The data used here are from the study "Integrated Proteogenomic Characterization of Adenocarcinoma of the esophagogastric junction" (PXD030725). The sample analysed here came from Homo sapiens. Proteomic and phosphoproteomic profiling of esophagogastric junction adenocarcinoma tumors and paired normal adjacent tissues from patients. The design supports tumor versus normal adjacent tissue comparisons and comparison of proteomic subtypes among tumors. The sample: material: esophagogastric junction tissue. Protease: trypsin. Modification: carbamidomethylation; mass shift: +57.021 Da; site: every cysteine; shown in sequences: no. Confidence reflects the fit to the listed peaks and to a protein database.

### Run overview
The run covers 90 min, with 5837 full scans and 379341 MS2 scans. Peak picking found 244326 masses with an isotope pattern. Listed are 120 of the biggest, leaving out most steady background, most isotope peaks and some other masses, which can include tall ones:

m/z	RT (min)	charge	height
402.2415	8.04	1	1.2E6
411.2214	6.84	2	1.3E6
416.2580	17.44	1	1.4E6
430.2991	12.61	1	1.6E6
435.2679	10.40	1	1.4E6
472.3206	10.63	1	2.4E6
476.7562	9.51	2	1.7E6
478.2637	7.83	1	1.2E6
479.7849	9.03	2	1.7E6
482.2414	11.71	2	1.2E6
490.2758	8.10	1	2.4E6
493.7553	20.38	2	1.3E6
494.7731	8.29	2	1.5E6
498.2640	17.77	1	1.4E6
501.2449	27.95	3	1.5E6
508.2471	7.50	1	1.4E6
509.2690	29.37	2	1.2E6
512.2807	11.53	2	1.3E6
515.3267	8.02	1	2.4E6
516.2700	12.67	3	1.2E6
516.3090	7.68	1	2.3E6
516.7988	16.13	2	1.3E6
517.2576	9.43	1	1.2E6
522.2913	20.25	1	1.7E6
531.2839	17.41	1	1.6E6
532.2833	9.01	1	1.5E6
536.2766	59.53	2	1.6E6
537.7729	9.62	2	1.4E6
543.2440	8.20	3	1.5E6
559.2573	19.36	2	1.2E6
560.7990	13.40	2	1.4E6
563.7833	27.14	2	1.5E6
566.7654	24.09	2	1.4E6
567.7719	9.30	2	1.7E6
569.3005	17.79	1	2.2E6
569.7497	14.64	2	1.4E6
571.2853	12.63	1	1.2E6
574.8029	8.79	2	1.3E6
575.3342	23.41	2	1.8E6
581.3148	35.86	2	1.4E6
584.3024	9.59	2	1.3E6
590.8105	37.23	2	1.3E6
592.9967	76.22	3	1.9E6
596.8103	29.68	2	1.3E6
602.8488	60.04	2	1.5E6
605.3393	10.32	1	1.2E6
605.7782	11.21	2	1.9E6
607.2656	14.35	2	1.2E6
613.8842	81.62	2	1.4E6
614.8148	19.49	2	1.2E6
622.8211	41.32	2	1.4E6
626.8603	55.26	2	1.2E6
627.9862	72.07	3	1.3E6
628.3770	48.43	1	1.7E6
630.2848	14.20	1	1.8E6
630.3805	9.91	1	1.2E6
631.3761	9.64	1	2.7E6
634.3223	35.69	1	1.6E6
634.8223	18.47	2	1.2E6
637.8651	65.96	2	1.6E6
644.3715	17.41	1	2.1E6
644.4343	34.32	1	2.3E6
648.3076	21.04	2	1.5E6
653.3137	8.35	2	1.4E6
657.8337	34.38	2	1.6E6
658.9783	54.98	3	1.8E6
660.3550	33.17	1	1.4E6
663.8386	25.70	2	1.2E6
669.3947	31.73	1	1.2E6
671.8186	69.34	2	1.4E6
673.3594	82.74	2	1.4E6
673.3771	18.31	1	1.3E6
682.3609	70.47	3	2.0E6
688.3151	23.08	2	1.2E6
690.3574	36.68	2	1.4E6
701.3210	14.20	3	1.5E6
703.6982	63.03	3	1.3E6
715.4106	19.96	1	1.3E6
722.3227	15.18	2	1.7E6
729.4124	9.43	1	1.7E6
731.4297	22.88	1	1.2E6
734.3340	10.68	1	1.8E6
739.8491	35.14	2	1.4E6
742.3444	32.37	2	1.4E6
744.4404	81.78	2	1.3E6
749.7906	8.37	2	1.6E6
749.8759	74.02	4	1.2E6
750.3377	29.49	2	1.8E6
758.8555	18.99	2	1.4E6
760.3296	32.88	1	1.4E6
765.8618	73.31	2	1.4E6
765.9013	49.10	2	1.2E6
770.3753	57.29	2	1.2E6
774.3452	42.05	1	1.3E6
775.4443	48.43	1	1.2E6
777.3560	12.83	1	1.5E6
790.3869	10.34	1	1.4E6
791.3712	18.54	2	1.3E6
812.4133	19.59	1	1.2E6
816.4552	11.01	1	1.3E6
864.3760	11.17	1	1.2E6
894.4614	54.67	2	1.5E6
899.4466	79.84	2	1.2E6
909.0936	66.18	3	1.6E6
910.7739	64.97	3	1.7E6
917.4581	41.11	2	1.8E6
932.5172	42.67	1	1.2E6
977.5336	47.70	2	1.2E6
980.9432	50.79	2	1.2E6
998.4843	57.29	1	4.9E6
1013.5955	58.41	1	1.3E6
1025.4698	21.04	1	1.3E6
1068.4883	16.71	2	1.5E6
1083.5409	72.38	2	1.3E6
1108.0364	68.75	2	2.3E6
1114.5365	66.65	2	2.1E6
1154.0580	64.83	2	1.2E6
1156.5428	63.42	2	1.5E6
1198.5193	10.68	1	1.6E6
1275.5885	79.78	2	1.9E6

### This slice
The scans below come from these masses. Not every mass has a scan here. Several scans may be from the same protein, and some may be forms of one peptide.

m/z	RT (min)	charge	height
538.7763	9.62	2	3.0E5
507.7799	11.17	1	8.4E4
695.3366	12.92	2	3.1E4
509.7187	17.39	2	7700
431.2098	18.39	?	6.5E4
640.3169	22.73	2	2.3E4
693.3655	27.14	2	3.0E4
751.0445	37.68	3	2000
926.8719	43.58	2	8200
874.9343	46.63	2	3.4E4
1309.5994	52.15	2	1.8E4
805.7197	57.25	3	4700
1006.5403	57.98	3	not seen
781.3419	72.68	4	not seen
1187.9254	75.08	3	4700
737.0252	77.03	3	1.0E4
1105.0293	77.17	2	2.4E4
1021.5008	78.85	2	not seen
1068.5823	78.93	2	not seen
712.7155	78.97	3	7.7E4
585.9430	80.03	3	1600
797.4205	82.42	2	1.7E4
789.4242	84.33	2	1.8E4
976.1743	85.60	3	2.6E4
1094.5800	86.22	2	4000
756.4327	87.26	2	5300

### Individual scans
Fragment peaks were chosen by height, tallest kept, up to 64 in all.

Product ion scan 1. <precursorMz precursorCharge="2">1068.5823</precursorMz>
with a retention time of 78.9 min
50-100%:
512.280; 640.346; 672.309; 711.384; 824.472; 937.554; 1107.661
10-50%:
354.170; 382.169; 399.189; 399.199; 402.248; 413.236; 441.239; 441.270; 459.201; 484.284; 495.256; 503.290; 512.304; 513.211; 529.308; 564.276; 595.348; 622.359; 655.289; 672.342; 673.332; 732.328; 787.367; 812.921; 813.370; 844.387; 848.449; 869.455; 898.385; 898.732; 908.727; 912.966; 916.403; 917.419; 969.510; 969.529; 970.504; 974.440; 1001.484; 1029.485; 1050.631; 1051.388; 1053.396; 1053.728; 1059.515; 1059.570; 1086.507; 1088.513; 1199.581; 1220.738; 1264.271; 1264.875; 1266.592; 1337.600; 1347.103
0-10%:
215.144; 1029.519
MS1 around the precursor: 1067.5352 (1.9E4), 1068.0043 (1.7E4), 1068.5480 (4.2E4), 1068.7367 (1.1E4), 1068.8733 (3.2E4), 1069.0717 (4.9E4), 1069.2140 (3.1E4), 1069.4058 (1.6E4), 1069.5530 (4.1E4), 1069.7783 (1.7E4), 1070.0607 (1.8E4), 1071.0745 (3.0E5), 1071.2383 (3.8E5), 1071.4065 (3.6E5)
Candidate: VVIEACDELGIILAHTNLR
Assignment confidence: confident, 99%
From: Bifunctional purine biosynthesis protein ATIC (ATIC, P31939)
Annotation: 402.248 [y3]; 413.236 [VIEA internal]; 441.270 [b4]; 503.290 [y4]; 512.304 [b5]; 640.346 [y5]; 672.342 [b6]; 711.384 [y6]; 787.367 [b7]; 812.921 [y14++]; 824.472 [y7]; 848.449 [y15++]; 898.385 [b8-H2O]; 912.966 [y16++]; 916.403 [b8]; 937.554 [y8]; 969.510 [y17++]; 1029.485 [b9]; 1050.631 [y9]; 1059.570 [prec-H2O++]; 1086.507 [b10]; 1107.661 [y10]; 1199.581 [b11]; 1220.738 [y11]

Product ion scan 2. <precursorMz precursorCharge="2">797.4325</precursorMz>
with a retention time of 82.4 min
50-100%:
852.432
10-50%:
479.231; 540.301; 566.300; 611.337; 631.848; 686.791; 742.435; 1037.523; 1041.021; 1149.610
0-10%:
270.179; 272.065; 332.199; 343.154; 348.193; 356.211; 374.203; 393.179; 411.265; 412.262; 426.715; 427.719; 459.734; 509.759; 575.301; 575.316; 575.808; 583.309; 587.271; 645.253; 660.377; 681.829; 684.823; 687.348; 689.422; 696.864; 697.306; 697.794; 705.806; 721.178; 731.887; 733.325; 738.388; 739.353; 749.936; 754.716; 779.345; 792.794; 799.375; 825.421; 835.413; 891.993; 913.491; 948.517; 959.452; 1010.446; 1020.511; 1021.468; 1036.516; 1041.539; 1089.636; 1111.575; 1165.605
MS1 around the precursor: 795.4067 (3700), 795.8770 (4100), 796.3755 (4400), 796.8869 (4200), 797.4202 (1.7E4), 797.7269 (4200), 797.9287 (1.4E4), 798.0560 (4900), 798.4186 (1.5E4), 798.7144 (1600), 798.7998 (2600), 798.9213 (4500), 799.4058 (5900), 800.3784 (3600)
Candidate: NHVQPYIPSILEAL
Assignment confidence: confident, 99%
From: Protein Niban 2 (NIBAN2, Q96TA1)
Annotation: 426.715 [b7++]; 479.231 [b4]; 509.759 [b9-H2O++]; 540.301 [PSILE internal]; 566.300 [b10-H2O++]; 575.301 [b10++]; 575.808 [b10++ M+1]; 611.337 [PSILEA internal]; 631.848 [b11++]; 731.887 [b13++]; 739.353 [b6]; 742.435 [y7]; 835.413 [b7-NH3]; 852.432 [b7]; 1036.516 [b9]; 1037.523 [b9 M+1]; 1149.610 [b10]

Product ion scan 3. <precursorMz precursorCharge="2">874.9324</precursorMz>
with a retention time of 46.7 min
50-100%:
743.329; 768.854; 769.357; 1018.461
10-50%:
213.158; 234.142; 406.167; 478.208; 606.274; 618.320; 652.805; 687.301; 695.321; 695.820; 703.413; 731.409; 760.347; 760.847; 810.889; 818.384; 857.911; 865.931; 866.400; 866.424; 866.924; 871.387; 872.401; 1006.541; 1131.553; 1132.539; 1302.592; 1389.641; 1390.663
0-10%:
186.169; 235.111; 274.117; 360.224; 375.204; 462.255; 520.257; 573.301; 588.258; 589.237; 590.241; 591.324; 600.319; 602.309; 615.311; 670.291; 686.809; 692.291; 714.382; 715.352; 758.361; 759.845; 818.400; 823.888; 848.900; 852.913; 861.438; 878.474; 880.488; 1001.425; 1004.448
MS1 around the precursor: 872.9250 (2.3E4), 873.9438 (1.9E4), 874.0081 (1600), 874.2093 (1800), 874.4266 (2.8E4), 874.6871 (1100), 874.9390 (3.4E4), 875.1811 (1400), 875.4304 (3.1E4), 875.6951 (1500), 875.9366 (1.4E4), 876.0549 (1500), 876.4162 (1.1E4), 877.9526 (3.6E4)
Candidate: IVFSGNLFQHQEDSK
Assignment confidence: confident, 99%
From: Protein Niban 2 (NIBAN2, Q96TA1)
Annotation: 213.158 [b2]; 234.142 [y2]; 360.224 [b3]; 375.204 [NLF internal]; 478.208 [y4]; 588.258 [y5-H2O]; 589.237 [y5-NH3]; 600.319 [b6-H2O]; 606.274 [y5]; 618.320 [b6]; 686.809 [y12-NH3++]; 695.321 [y12++]; 695.820 [y12++ M+1]; 703.413 [a7]; 714.382 [b7-NH3]; 731.409 [b7]; 743.329 [y6]; 758.361 [b13++]; 759.845 [y13-H2O++]; 760.347 [y13-NH3++]; 760.847 [y13-NH3++ M+1]; 768.854 [y13++]; 769.357 [y13++ M+1]; 818.400 [y14++]; 861.438 [b8-NH3]; 865.931 [prec-H2O++]; 866.424 [prec-NH3++]; 866.924 [prec-NH3++ M+1]; 871.387 [y7]; 878.474 [b8]; 1001.425 [y8-NH3]; 1006.541 [b9]; 1018.461 [y8]; 1131.553 [y9]; 1302.592 [y11]; 1389.641 [y12]

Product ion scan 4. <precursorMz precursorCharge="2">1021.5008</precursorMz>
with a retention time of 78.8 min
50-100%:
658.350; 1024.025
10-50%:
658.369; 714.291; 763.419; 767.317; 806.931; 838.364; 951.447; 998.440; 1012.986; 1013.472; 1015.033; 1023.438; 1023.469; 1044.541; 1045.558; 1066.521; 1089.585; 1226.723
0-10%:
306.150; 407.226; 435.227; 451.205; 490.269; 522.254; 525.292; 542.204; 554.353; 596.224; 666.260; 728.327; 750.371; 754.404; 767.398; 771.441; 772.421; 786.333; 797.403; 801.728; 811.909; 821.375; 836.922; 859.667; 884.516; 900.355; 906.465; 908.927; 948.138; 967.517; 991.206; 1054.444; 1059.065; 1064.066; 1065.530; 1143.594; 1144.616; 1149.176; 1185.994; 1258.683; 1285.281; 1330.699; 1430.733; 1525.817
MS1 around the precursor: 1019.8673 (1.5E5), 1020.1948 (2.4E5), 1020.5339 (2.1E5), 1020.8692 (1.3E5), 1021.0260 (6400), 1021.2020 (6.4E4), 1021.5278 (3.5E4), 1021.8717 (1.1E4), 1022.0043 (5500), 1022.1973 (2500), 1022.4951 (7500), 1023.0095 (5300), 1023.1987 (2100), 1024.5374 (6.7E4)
Candidate: SFCFATANVCLLPDSLAR
Assignment confidence: probable, 90%
From: Sphingomyelin phosphodiesterase 3 (SMPD3, Q9NY59)
Annotation: 542.204 [b4]; 658.350 [y6]; 714.291 [b6]; 754.404 [y7-NH3]; 767.317 [b7-H2O]; 771.441 [y7]; 884.516 [y8]; 998.440 [b9]; 1012.986 [prec-NH3++]; 1044.541 [y9]

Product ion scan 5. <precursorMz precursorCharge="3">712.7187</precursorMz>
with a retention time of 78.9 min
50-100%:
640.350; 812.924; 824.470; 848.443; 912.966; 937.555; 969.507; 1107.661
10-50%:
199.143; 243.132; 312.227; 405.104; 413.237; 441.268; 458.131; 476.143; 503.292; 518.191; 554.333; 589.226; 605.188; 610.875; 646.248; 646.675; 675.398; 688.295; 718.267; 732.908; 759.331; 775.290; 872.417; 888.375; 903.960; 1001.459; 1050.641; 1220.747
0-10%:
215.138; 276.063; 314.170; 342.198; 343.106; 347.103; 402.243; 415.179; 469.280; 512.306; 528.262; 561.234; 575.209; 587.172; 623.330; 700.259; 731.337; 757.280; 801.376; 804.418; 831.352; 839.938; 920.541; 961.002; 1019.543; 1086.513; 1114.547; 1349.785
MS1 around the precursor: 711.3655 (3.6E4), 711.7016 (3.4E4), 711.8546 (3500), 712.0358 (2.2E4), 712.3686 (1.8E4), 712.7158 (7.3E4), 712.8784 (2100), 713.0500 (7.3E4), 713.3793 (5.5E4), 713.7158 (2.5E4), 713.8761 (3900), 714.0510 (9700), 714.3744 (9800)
The same neutral mass as scan 1, in a different charge state and at about the same time. Shared peaks include that scan's y8, y9, y10, y11, y14++, y15++, y16++ and y17++.
Candidate: VVIEACDELGIILAHTNLR
Assignment confidence: confident, 99%
From: Bifunctional purine biosynthesis protein ATIC (ATIC, P31939)
Annotation: 199.143 [b2]; 215.138 [IE-CO internal]; 243.132 [IE internal]; 276.063 [CD internal]; 312.227 [b3]; 314.170 [IEA internal]; 342.198 [VIE internal]; 347.103 [ACD internal]; 402.243 [y3]; 405.104 [CDE internal]; 413.237 [VIEA internal]; 415.179 [DELG internal]; 441.268 [b4]; 469.280 [y8++]; 476.143 [EACD internal]; 503.292 [y4]; 512.306 [b5]; 518.191 [CDEL internal]; 554.333 [y10++]; 610.875 [y11++]; 623.330 [y5-NH3]; 640.350 [y5]; 646.675 [y17+++]; 675.398 [y12++]; 732.908 [y13++]; 804.418 [y14-NH3++]; 812.924 [y14++]; 824.470 [y7]; 839.938 [y15-NH3++]; 848.443 [y15++]; 903.960 [y16-H2O++]; 912.966 [y16++]; 937.555 [y8]; 961.002 [y17-NH3++]; 969.507 [y17++]; 1050.641 [y9]; 1086.513 [b10]; 1107.661 [y10]; 1220.747 [y11]; 1349.785 [y12]

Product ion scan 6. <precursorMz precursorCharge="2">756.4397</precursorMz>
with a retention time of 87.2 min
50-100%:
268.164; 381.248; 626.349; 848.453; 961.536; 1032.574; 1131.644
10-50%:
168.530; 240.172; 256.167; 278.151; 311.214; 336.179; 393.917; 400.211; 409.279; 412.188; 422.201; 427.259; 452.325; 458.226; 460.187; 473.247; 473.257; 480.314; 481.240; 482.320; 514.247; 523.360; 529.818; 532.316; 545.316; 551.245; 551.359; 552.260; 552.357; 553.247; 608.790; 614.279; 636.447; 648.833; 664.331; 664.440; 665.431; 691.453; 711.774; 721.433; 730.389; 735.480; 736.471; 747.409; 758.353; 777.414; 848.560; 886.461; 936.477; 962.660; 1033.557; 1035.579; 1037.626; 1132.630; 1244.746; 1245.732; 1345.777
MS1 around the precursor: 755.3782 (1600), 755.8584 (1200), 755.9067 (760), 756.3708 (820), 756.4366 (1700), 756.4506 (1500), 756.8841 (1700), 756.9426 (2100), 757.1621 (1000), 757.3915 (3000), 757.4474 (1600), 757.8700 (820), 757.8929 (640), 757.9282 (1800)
Candidate: APVLVALALIESGMK
Assignment confidence: confident, 99%
From: Protein tyrosine phosphatase type IVA 3 (PTP4A3, O75365)
Annotation: 240.172 [a3]; 268.164 [b3]; 278.151 [y2]; 381.248 [b4]; 409.279 [PVLV internal]; 422.201 [y4]; 452.325 [a5]; 480.314 [b5]; 523.360 [a6]; 551.245 [y5]; 551.359 [b6]; 636.447 [a7]; 664.331 [y6]; 664.440 [b7]; 735.480 [b8]; 777.414 [y7]; 848.453 [y8]; 848.560 [b9]; 961.536 [y9]; 1032.574 [y10]; 1131.644 [y11]; 1244.746 [y12]

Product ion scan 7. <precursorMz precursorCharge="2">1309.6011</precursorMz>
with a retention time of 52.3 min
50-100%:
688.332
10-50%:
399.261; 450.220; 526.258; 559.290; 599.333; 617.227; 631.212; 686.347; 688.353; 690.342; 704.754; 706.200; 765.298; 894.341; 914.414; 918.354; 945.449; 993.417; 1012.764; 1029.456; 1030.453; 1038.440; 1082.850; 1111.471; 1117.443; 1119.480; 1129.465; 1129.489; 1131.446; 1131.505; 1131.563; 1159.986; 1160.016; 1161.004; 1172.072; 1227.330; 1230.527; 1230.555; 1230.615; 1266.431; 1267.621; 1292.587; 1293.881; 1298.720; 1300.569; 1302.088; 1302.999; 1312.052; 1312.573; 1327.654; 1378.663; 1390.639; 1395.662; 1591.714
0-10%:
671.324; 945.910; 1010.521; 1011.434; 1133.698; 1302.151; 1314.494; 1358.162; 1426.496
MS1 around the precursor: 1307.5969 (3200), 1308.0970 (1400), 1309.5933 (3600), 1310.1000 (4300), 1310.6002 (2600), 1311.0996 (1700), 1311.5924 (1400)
Candidate: VTVVCEPEDYVVVSTEM[+15.9949]QSSESK
Assignment confidence: probable, 90%
From: Bifunctional purine biosynthesis protein ATIC (ATIC, P31939)
Annotation: 399.261 [b4]; 450.220 [y4]; 559.290 [b5]; 688.332 [b6]; 914.414 [b8]; 1011.434 [b9-H2O]; 1029.456 [b9]; 1030.453 [y18++]; 1111.471 [y10-H2O]; 1129.465 [y10]; 1160.016 [y20++]; 1300.569 [prec-H2O++]; 1390.639 [b12]

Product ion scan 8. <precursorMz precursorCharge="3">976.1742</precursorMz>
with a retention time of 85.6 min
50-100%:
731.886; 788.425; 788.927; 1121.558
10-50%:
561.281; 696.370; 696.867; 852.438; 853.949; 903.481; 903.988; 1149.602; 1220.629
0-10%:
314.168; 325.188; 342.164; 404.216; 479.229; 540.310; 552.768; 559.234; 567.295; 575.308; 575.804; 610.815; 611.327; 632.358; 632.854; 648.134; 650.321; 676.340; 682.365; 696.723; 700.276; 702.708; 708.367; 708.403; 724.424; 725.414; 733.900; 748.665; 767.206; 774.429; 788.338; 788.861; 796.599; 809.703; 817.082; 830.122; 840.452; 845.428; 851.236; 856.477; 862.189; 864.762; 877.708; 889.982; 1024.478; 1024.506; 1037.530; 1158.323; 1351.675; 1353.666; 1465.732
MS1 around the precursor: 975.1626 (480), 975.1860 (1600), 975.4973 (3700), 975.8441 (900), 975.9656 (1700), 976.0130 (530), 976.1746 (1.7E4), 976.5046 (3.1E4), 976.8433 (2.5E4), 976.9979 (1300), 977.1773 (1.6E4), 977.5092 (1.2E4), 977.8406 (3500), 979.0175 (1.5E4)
Against scan 2, the neutral mass is about 1332.65 Da heavier. Recurring here: that scan's b4, b7, b10, b10++ and b13++.
Candidate: NHVQPYIPSILEALMVPTSQGFTEVR
Assignment confidence: probable, 90%
From: Protein Niban 2 (NIBAN2, Q96TA1)
Annotation: 325.188 [VQP internal]; 479.229 [b4]; 552.768 [y10-NH3++]; 561.281 [y10++]; 575.308 [b10++]; 610.815 [y11++]; 676.340 [y12++]; 696.370 [b12++]; 696.867 [b12++ M+1]; 708.367 [y6]; 731.886 [b13++]; 788.425 [b14++]; 788.927 [b14++ M+1]; 845.428 [b15-NH3++]; 852.438 [b7]; 853.949 [b15++]; 903.481 [b16++]; 903.988 [b16++ M+1]; 1024.506 [y9]; 1037.530 [b19-NH3++]; 1121.558 [y10]; 1149.602 [b10]; 1220.629 [y11]; 1351.675 [y12]

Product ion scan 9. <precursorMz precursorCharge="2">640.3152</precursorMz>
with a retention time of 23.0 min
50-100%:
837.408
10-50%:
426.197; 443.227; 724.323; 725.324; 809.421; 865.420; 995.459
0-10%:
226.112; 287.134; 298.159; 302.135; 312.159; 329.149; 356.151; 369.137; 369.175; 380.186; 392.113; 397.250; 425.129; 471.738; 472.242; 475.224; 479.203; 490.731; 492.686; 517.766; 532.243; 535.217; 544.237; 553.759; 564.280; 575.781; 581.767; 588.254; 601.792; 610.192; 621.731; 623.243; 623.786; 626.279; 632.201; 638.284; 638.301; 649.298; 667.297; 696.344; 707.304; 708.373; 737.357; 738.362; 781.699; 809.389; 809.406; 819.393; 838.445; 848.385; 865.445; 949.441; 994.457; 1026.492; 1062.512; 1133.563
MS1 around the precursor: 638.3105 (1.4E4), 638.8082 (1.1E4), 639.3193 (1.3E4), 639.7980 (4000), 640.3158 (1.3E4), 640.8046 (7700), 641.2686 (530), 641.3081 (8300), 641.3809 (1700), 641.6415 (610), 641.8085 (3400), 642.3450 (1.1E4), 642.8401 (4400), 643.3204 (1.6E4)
Candidate: HEIEGTGLPQAQ
Assignment confidence: confident, 99%
From: Protein Niban 2 (NIBAN2, Q96TA1)
Annotation: 329.149 [y3-NH3]; 380.186 [b3]; 426.197 [y4-NH3]; 443.227 [y4]; 649.298 [b6-H2O]; 667.297 [b6]; 724.323 [b7]; 819.393 [b8-H2O]; 837.408 [b8]; 1062.512 [b10]; 1133.563 [b11]

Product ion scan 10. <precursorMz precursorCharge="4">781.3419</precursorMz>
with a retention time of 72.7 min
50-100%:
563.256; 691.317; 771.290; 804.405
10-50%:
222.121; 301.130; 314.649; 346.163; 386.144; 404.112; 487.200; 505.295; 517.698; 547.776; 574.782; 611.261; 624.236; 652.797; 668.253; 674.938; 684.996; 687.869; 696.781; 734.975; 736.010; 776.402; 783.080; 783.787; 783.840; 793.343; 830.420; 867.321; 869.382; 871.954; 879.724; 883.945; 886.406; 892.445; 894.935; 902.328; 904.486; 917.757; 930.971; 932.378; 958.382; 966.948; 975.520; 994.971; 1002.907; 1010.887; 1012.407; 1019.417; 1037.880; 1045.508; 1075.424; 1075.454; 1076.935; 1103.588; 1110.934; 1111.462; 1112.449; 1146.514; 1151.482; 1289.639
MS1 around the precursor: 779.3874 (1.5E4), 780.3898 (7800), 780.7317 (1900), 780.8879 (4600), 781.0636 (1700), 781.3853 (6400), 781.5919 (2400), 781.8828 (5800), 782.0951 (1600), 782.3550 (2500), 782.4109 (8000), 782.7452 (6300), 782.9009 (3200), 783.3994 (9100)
Candidate: HYYFCMMTEAEQDKWQAVLQDCIR
Assignment confidence: confident, 99%
From: Protein Niban 2 (NIBAN2, Q96TA1)
Annotation: 301.130 [b2]; 346.163 [y5++]; 386.144 [b5++]; 563.256 [y4]; 611.261 [b4]; 691.317 [y5]; 771.290 [b5]; 804.405 [y6]; 830.420 [y13++]; 894.935 [y14++]; 902.328 [b6]; 994.971 [y16++]; 1010.887 [b15++]; 1045.508 [y17++]; 1151.482 [b18-NH3++]

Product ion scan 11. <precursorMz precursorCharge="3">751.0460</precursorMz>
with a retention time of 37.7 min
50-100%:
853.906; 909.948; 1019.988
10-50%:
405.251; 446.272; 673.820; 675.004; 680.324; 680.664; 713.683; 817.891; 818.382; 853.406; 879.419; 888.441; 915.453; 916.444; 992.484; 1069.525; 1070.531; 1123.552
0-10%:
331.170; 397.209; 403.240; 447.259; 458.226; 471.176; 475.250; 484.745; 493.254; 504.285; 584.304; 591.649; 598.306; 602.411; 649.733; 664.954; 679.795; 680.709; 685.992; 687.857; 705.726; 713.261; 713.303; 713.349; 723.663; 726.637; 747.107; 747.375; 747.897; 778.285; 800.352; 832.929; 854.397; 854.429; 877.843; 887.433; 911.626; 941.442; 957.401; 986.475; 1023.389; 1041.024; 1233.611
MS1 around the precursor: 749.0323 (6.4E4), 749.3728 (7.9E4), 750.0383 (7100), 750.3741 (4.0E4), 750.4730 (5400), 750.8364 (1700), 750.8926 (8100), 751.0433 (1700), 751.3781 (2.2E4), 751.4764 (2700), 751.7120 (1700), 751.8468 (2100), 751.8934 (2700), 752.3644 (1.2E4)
Candidate: IVGYIACTHLHAPQEDSAIR
Assignment confidence: probable, 90%
From: Sphingomyelin phosphodiesterase 3 (SMPD3, Q9NY59)
Annotation: 446.272 [y4]; 458.226 [y8++]; 484.745 [y9-H2O++]; 713.349 [y19+++]; 713.683 [y19+++ M+1]; 817.891 [y14++]; 853.406 [y15++]; 853.906 [y15++ M+1]; 909.948 [y16++]; 915.453 [y8]; 986.475 [y9]; 1019.988 [y18++]; 1069.525 [y19++]; 1123.552 [y10]

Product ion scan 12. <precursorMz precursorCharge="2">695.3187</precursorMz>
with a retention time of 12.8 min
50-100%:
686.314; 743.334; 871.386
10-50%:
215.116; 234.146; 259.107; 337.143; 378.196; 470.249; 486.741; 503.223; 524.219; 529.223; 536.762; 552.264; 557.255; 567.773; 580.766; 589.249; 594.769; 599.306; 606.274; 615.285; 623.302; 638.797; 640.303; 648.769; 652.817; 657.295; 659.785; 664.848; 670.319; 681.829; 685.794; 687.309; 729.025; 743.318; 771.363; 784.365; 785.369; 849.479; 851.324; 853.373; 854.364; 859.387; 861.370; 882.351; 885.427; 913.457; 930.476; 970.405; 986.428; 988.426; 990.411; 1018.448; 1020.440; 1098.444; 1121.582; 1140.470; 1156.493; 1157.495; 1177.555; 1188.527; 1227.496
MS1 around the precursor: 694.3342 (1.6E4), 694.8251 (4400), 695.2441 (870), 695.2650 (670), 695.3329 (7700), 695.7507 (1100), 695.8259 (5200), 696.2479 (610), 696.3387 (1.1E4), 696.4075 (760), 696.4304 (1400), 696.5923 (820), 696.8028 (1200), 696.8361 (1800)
Relative to scan 3, the neutral mass is about 359.23 Da lighter. Recurring here: that scan's y2, y5, y6, y7 and y8.
Candidate: SGNLFQHQEDSK
Assignment confidence: confident, 99%
From: Protein Niban 2 (NIBAN2, Q96TA1)
Annotation: 234.146 [y2]; 259.107 [b3]; 589.249 [y5-NH3]; 606.274 [y5]; 623.302 [y10++]; 686.314 [prec-H2O++]; 743.334 [y6]; 784.365 [b7]; 853.373 [y7-H2O]; 854.364 [y7-NH3]; 871.386 [y7]; 1018.448 [y8]; 1156.493 [b10]

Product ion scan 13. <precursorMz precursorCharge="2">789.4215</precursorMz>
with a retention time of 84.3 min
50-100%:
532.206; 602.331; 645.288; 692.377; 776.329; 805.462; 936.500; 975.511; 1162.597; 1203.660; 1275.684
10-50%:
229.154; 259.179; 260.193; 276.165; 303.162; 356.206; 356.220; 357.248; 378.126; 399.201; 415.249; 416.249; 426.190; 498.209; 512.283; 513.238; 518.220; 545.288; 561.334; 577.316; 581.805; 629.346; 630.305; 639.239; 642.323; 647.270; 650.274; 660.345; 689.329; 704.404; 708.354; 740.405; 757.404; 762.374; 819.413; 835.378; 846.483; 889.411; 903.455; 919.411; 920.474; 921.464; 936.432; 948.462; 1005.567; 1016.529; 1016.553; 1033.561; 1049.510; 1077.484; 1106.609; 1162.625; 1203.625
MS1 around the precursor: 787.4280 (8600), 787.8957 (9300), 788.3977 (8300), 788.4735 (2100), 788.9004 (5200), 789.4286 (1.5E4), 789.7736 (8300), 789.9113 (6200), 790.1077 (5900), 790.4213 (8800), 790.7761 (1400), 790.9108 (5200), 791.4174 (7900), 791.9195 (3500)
Candidate: ILTSVDQYLELIGN
Assignment confidence: confident, 99%
From: Protein Niban 2 (NIBAN2, Q96TA1)
Annotation: 303.162 [y3]; 415.249 [b4]; 416.249 [y4]; 545.288 [y5]; 629.346 [b6]; 757.404 [b7]; 903.455 [b8-NH3]; 920.474 [b8]; 1016.529 [b9-NH3]; 1033.561 [b9]; 1162.597 [b10]; 1275.684 [b11]

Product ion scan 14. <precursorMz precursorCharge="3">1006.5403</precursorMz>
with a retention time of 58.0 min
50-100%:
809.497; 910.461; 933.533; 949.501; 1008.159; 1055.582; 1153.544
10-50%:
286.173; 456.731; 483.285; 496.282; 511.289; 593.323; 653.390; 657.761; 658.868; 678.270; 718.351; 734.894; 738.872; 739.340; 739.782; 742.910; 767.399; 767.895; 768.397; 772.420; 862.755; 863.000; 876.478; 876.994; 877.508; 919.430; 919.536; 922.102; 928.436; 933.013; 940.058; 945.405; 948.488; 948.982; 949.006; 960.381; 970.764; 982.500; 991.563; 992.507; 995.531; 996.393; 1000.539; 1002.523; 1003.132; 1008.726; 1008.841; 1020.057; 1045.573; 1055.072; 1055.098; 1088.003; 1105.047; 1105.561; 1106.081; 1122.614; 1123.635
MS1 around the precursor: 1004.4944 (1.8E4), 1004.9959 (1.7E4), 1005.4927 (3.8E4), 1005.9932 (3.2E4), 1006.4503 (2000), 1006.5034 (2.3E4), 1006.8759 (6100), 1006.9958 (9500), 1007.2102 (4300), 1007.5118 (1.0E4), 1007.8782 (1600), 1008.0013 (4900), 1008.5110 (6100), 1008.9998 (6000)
Candidate: GLLAQGLRPESPPPAGPLLN[+0.9840]GAPAGESPQPK
Assignment confidence: probable, 85%
From: Protein Niban 2 (NIBAN2, Q96TA1)
Annotation: 483.285 [b5]; 496.282 [LRPE internal]; 653.390 [b7]; 658.868 [b13++]; 738.872 [y15++]; 742.910 [b15++]; 767.399 [y16++]; 767.895 [y16++ M+1]; 768.397 [y16++ M+2]; 809.497 [b8]; 876.478 [b18++]; 910.461 [y9]; 933.013 [b19++]; 948.488 [y20++]; 948.982 [y20++ M+1]; 1000.539 [prec-H2O+++]; 1045.573 [b22-H2O++]; 1105.047 [y23++]; 1122.614 [b11]; 1153.544 [y12]

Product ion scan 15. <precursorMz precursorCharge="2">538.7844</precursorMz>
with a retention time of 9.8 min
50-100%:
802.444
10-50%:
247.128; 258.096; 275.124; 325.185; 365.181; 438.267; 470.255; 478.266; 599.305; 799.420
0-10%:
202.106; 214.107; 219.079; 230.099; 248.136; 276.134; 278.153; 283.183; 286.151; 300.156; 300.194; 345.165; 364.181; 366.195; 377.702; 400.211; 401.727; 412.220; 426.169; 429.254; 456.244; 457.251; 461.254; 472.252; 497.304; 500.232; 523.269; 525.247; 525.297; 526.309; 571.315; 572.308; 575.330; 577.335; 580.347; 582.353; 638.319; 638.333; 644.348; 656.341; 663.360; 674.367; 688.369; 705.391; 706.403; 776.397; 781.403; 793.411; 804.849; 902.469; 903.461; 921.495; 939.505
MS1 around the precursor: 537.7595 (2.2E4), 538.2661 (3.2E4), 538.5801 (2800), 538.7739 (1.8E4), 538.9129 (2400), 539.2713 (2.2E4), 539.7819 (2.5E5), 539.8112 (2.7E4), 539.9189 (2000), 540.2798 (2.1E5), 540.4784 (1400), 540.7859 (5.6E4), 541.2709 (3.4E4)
Candidate: HHPQVLSMK
Assignment confidence: confident, 99%
From: Bifunctional purine biosynthesis protein ATIC (ATIC, P31939)
Annotation: 219.079 [SM internal]; 247.128 [a2]; 275.124 [b2]; 278.153 [y2]; 300.156 [b5++]; 325.185 [PQV internal]; 365.181 [y3]; 400.211 [b7++]; 401.727 [y7++]; 438.267 [PQVL internal]; 461.254 [y8-H2O++]; 470.255 [y8++]; 478.266 [y4]; 500.232 [b4]; 525.297 [PQVLS internal]; 577.335 [y5]; 599.305 [b5]; 656.341 [PQVLSM internal]; 688.369 [y6-NH3]; 705.391 [y6]; 781.403 [b7-H2O]; 799.420 [b7]; 802.444 [y7]; 921.495 [y8-H2O]; 939.505 [y8]

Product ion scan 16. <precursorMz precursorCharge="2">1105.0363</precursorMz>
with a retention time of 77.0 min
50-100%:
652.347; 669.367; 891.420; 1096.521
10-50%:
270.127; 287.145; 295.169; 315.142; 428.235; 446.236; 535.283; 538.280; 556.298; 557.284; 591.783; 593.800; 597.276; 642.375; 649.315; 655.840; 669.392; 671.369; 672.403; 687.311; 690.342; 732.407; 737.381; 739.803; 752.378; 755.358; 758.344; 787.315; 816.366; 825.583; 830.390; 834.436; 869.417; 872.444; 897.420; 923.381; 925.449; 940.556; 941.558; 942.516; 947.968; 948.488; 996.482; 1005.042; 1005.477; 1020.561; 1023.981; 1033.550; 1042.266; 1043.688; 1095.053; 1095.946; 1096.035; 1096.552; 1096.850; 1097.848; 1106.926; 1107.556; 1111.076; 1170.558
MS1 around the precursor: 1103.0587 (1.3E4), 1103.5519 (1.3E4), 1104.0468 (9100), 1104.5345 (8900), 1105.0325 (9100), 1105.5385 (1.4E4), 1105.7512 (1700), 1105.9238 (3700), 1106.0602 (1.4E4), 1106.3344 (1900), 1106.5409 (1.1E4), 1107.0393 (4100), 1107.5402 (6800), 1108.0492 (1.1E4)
Candidate: QWIQISDAVYHMVYEQAK
Assignment confidence: probable, 90%
From: Protein Niban 2 (NIBAN2, Q96TA1)
Annotation: 287.145 [a2]; 315.142 [b2]; 428.235 [b3]; 538.280 [b4-H2O]; 556.298 [b4]; 652.347 [b5-NH3]; 669.367 [b5]; 737.381 [y6]; 891.420 [y15++]; 925.449 [b8-NH3]; 947.968 [y16++]; 996.482 [b16++]; 1005.477 [y8]; 1096.035 [prec-H2O++]; 1096.521 [prec-NH3++]

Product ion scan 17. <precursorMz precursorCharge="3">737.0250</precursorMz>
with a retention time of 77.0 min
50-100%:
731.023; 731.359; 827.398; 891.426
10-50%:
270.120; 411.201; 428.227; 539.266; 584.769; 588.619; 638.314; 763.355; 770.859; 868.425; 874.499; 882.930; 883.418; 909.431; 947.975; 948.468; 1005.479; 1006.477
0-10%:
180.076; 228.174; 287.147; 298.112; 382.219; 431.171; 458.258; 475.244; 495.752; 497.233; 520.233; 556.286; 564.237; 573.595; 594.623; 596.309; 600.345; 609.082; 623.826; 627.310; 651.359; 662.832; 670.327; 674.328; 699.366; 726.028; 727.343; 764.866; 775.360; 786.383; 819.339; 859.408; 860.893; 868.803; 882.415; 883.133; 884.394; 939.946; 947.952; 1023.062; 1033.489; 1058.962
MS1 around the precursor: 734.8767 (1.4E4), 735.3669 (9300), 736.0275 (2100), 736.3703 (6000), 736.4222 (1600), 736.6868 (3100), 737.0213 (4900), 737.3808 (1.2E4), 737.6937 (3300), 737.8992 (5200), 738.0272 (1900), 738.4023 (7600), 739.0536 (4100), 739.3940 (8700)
The same neutral mass as scan 16, in a different charge state and at about the same time. Recurring here: scan 16's b3, b4, y8, y15++ and y16++.
Candidate: QWIQISDAVYHMVYEQAK
Assignment confidence: confident, 99%
From: Protein Niban 2 (NIBAN2, Q96TA1)
Annotation: 287.147 [a2]; 411.201 [b3-NH3]; 428.227 [b3]; 475.244 [y4]; 539.266 [b4-NH3]; 556.286 [b4]; 584.769 [y9++]; 594.623 [y15+++]; 638.314 [y5]; 651.359 [b5-H2O]; 727.343 [y12++]; 731.023 [prec-H2O+++]; 731.359 [prec-NH3+++]; 770.859 [y13++]; 786.383 [b13++]; 827.398 [y14++]; 859.408 [b14-NH3++]; 868.425 [y7]; 882.415 [y15-H2O++]; 891.426 [y15++]; 947.975 [y16++]; 1005.479 [y8]

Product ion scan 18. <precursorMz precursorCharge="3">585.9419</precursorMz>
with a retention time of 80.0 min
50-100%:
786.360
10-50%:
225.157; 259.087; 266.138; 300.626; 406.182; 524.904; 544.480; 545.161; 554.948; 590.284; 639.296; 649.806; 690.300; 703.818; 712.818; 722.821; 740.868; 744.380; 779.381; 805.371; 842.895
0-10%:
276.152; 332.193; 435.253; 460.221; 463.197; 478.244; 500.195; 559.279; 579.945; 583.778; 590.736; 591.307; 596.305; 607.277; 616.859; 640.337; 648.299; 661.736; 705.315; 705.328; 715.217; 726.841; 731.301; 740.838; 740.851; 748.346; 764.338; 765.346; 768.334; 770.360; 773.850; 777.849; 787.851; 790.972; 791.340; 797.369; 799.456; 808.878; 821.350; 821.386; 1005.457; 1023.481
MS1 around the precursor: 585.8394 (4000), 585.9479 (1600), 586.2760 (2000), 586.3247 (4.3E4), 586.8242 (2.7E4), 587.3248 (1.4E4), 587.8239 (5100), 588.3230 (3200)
Candidate: ALFEEVPELLTEAEK and a calcium ion in place of two protons (+37.947 Da), position not fixed by the fragments
Assignment confidence: unlikely, 25%
From: Bifunctional purine biosynthesis protein ATIC (ATIC, P31939), if the peptide is right
Annotation: 276.152 [y2]; 332.193 [b3]; 579.945 [prec-H2O+++]; 583.778 [y10++]; 639.296 [y11-H2O++]; 648.299 [y11++]; 703.818 [y12-H2O++]; 712.818 [y12++]; 786.360 [y13++]; 842.895 [y14++]

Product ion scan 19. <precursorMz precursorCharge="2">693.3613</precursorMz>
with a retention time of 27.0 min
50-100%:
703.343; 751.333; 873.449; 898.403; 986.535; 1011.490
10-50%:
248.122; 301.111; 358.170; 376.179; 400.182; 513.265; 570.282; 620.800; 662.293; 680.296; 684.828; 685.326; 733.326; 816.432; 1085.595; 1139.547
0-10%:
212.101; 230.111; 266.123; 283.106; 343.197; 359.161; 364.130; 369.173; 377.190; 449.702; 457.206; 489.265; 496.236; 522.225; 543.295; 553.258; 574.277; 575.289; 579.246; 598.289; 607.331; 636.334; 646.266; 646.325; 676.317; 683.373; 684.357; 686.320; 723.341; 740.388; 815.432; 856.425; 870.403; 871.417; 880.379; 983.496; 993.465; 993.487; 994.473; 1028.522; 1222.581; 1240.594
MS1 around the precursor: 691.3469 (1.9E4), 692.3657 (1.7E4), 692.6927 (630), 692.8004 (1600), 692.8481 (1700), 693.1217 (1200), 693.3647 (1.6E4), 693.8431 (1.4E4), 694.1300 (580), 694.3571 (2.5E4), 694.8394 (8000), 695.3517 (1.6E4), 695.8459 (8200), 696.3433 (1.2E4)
Candidate: N[+0.9840]GQVIGIGAGQQSR
Assignment confidence: likely, 75%
Alternatives: NGQ[+0.9840]VIGIGAGQQSR [unlikely, 15%]
These differ only in where the modification sits.
From: Bifunctional purine biosynthesis protein ATIC (ATIC, P31939)
Annotation (top candidate): 283.106 [b3-H2O]; 301.111 [b3]; 400.182 [b4]; 496.236 [b5-NH3]; 513.265 [b5]; 553.258 [b6-NH3]; 570.282 [b6]; 575.289 [y5]; 607.331 [y12++]; 646.325 [y6]; 683.373 [b7]; 684.357 [prec-H2O++]; 685.326 [y7-H2O]; 686.320 [y7-NH3]; 703.343 [y7]; 740.388 [b8]; 816.432 [y8]; 856.425 [y9-NH3]; 873.449 [y9]; 986.535 [y10]; 1085.595 [y11]

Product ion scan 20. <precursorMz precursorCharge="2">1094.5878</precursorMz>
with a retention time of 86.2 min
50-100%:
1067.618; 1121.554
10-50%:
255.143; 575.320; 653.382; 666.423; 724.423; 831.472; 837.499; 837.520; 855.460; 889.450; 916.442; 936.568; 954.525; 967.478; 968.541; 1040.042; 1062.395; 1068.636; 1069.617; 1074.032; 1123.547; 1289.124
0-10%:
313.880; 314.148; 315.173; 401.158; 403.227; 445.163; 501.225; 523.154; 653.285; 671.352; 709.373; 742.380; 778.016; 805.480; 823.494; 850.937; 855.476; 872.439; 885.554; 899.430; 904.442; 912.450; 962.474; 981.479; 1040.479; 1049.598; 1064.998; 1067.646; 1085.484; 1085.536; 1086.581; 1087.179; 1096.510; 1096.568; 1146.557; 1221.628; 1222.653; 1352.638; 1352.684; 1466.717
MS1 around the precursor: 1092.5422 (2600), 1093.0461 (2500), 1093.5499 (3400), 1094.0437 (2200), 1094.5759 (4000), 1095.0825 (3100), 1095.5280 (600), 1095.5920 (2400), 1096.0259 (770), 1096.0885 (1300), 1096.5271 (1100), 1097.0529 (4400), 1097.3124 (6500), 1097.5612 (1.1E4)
Candidate: IPSILEALMVPTSQGFTEVR
Assignment confidence: possible, 45%
From: Protein Niban 2 (NIBAN2, Q96TA1), if the peptide is right
Annotation: 403.227 [y3]; 653.382 [b6]; 724.423 [b7]; 837.499 [b8]; 889.450 [y16++]; 968.541 [b9]; 1049.598 [b10-H2O]; 1067.618 [b10]; 1121.554 [y10]

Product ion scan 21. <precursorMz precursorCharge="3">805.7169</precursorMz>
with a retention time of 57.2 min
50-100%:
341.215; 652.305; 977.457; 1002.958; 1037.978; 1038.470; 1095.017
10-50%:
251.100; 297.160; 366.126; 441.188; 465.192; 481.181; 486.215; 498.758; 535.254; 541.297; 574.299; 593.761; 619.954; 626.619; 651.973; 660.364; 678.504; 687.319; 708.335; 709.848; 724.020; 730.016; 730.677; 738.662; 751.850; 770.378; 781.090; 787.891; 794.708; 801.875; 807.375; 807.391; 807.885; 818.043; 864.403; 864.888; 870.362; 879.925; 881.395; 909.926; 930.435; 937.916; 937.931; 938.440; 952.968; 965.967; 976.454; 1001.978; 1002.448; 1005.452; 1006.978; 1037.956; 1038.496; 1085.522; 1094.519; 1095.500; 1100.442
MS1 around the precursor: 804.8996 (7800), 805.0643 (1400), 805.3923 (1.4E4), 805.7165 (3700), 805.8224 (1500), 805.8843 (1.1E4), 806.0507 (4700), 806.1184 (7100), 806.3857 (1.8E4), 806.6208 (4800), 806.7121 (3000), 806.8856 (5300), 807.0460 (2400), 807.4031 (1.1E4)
Candidate: NLLAEFNLGCDVHQTEHVYR
Assignment confidence: probable, 90%
From: Ectonucleoside triphosphate diphosphohydrolase 4 (ENTPD4, Q9Y227)
Annotation: 341.215 [b3]; 535.254 [y8++]; 541.297 [b5]; 574.299 [y4]; 730.016 [y18+++]; 807.375 [y13++]; 864.403 [y14++]; 937.931 [y15++]; 1002.448 [y16++]; 1002.958 [y16++ M+1]; 1037.978 [y17++]; 1085.522 [y18-H2O++]; 1094.519 [y18++]; 1095.017 [y18++ M+1]

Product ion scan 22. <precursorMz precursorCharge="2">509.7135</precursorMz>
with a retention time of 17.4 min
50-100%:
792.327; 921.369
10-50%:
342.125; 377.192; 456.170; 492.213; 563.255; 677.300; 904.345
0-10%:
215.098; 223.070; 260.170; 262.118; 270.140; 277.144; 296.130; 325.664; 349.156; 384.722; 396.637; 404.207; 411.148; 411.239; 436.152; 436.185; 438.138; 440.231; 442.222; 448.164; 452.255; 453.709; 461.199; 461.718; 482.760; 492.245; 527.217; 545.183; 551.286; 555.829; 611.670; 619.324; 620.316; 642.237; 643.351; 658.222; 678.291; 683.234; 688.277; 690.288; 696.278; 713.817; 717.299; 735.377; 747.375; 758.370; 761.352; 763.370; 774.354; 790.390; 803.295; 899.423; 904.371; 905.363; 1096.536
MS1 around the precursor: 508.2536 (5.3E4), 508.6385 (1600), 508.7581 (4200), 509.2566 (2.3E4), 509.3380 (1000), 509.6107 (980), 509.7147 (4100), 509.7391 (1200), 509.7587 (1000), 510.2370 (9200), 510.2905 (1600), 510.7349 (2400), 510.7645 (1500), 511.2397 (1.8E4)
Candidate: PEDNADMAR
Assignment confidence: confident, 99%
From: Bifunctional purine biosynthesis protein ATIC (ATIC, P31939)
Annotation: 342.125 [b3]; 377.192 [y3]; 456.170 [b4]; 492.213 [y4]; 527.217 [b5]; 563.255 [y5]; 642.237 [b6]; 677.300 [y6]; 792.327 [y7]; 904.345 [y8-NH3]; 921.369 [y8]

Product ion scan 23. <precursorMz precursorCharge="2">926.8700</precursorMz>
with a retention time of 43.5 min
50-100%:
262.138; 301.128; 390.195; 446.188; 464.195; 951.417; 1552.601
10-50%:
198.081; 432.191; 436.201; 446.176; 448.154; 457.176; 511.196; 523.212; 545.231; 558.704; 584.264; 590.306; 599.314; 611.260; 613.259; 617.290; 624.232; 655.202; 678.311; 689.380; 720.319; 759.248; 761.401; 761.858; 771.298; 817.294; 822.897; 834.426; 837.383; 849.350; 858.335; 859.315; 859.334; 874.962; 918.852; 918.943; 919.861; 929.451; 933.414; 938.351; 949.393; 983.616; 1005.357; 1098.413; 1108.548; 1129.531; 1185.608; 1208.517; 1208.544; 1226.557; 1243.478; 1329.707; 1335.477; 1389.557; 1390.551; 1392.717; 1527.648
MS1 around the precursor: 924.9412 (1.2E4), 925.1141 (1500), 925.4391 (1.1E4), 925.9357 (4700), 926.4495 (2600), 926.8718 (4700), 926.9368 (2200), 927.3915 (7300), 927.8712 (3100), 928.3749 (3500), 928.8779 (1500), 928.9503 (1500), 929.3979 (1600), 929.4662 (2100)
Relative to scan 10, the neutral mass is about 1269.61 Da lighter. Shared peaks include scan 10's b2, b4 and b5.
Candidate: HYYFCMMTEAEQDK
Assignment confidence: confident, 99%
From: Protein Niban 2 (NIBAN2, Q96TA1)
Annotation: 262.138 [y2]; 301.128 [b2]; 390.195 [y3]; 436.201 [a3]; 446.188 [b3-H2O]; 464.195 [b3]; 558.704 [b8-H2O++]; 611.260 [b4]; 771.298 [b5]; 849.350 [y13-H2O++]; 858.335 [y13++]; 933.414 [y8-H2O]; 951.417 [y8]; 1389.557 [y11]; 1390.551 [y11 M+1]; 1552.601 [y12]

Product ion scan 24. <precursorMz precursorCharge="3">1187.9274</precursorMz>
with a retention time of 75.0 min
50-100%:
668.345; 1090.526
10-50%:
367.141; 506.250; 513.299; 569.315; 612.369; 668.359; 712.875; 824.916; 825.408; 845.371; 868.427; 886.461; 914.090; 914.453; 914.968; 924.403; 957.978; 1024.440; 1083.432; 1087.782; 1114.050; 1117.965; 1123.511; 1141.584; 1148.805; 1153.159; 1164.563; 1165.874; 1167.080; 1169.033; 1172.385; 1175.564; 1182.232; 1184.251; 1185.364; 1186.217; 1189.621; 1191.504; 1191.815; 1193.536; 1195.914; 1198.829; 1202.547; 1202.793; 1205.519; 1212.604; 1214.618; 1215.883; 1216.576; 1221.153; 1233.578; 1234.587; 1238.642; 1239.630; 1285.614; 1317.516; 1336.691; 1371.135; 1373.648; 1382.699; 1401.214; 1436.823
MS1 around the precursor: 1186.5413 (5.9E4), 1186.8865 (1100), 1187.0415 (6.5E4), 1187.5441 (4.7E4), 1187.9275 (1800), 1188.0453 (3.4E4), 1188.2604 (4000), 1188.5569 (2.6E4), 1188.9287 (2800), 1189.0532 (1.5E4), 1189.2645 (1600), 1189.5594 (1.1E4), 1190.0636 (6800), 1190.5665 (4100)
Candidate: QVVSVVQDEEVGLPFEASPESPPPASPDGVTEIR
Assignment confidence: probable, 90%
From: Protein Niban 2 (NIBAN2, Q96TA1)
Annotation: 513.299 [b5]; 612.369 [b6]; 668.345 [y13++]; 824.916 [y16++]; 868.427 [y17++]; 886.461 [y8]; 1090.526 [y21++]; 1141.584 [y11]; 1167.080 [y23-NH3++]; 1175.564 [y23++]; 1182.232 [prec-NH3+++]; 1212.604 [b11]; 1238.642 [y12]; 1382.699 [b13]

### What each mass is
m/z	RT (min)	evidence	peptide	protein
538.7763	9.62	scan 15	HHPQVLSMK	ATIC
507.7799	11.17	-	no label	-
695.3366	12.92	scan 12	SGNLFQHQEDSK	NIBAN2
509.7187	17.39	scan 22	PEDNADMAR	ATIC
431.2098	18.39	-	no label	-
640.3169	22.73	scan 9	HEIEGTGLPQAQ	NIBAN2
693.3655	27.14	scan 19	N[+0.9840]GQVIGIGAGQQSR (site uncertain)	ATIC
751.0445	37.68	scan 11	IVGYIACTHLHAPQEDSAIR	SMPD3
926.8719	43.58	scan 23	HYYFCMMTEAEQDK	NIBAN2
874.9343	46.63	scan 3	IVFSGNLFQHQEDSK	NIBAN2
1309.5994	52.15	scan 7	VTVVCEPEDYVVVSTEM[+15.9949]QSSESK	ATIC
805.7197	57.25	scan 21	NLLAEFNLGCDVHQTEHVYR	ENTPD4
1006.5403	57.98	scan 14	GLLAQGLRPESPPPAGPLLN[+0.9840]GAPAGESPQPK	NIBAN2
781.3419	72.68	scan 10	HYYFCMMTEAEQDKWQAVLQDCIR	NIBAN2
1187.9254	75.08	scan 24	QVVSVVQDEEVGLPFEASPESPPPASPDGVTEIR	NIBAN2
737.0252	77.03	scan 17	QWIQISDAVYHMVYEQAK	NIBAN2
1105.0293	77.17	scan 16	QWIQISDAVYHMVYEQAK	NIBAN2
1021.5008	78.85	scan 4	SFCFATANVCLLPDSLAR	SMPD3
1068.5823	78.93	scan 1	VVIEACDELGIILAHTNLR	ATIC
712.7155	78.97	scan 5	VVIEACDELGIILAHTNLR	ATIC
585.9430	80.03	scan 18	ALFEEVPELLTEAEK, carrying a calcium ion in place of two protons (+37.947 Da) at an undetermined site (only a guess)	ATIC, if the peptide is right
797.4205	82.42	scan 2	NHVQPYIPSILEAL	NIBAN2
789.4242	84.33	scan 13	ILTSVDQYLELIGN	NIBAN2
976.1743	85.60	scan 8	NHVQPYIPSILEALMVPTSQGFTEVR	NIBAN2
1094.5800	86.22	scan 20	IPSILEALMVPTSQGFTEVR (only a guess)	NIBAN2, if the peptide is right
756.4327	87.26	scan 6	APVLVALALIESGMK	PTP4A3

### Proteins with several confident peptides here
- Scans 1, 5, 7, 15, 19 and 22: 5 peptides of Bifunctional purine biosynthesis protein ATIC (ATIC, P31939). These scans cover residues 82-90, 142-164, 438-451, 469-477 and 570-588 of its 592 residues. Scan 18 may belong here too.
- Scans 2, 3, 8, 9, 10, 12, 13, 14, 16, 17, 23 and 24: 11 peptides of Protein Niban 2 (NIBAN2, Q96TA1). These scans cover residues 46-57, 69-83, 124-137, 169-192, 267-284, 337-362 and 621-685 of its 746 residues. Scan 20 may belong here too.
- Scans 4 and 11: 2 peptides of Sphingomyelin phosphodiesterase 3 (SMPD3, Q9NY59). These scans cover residues 123-140 and 453-472 of its 655 residues.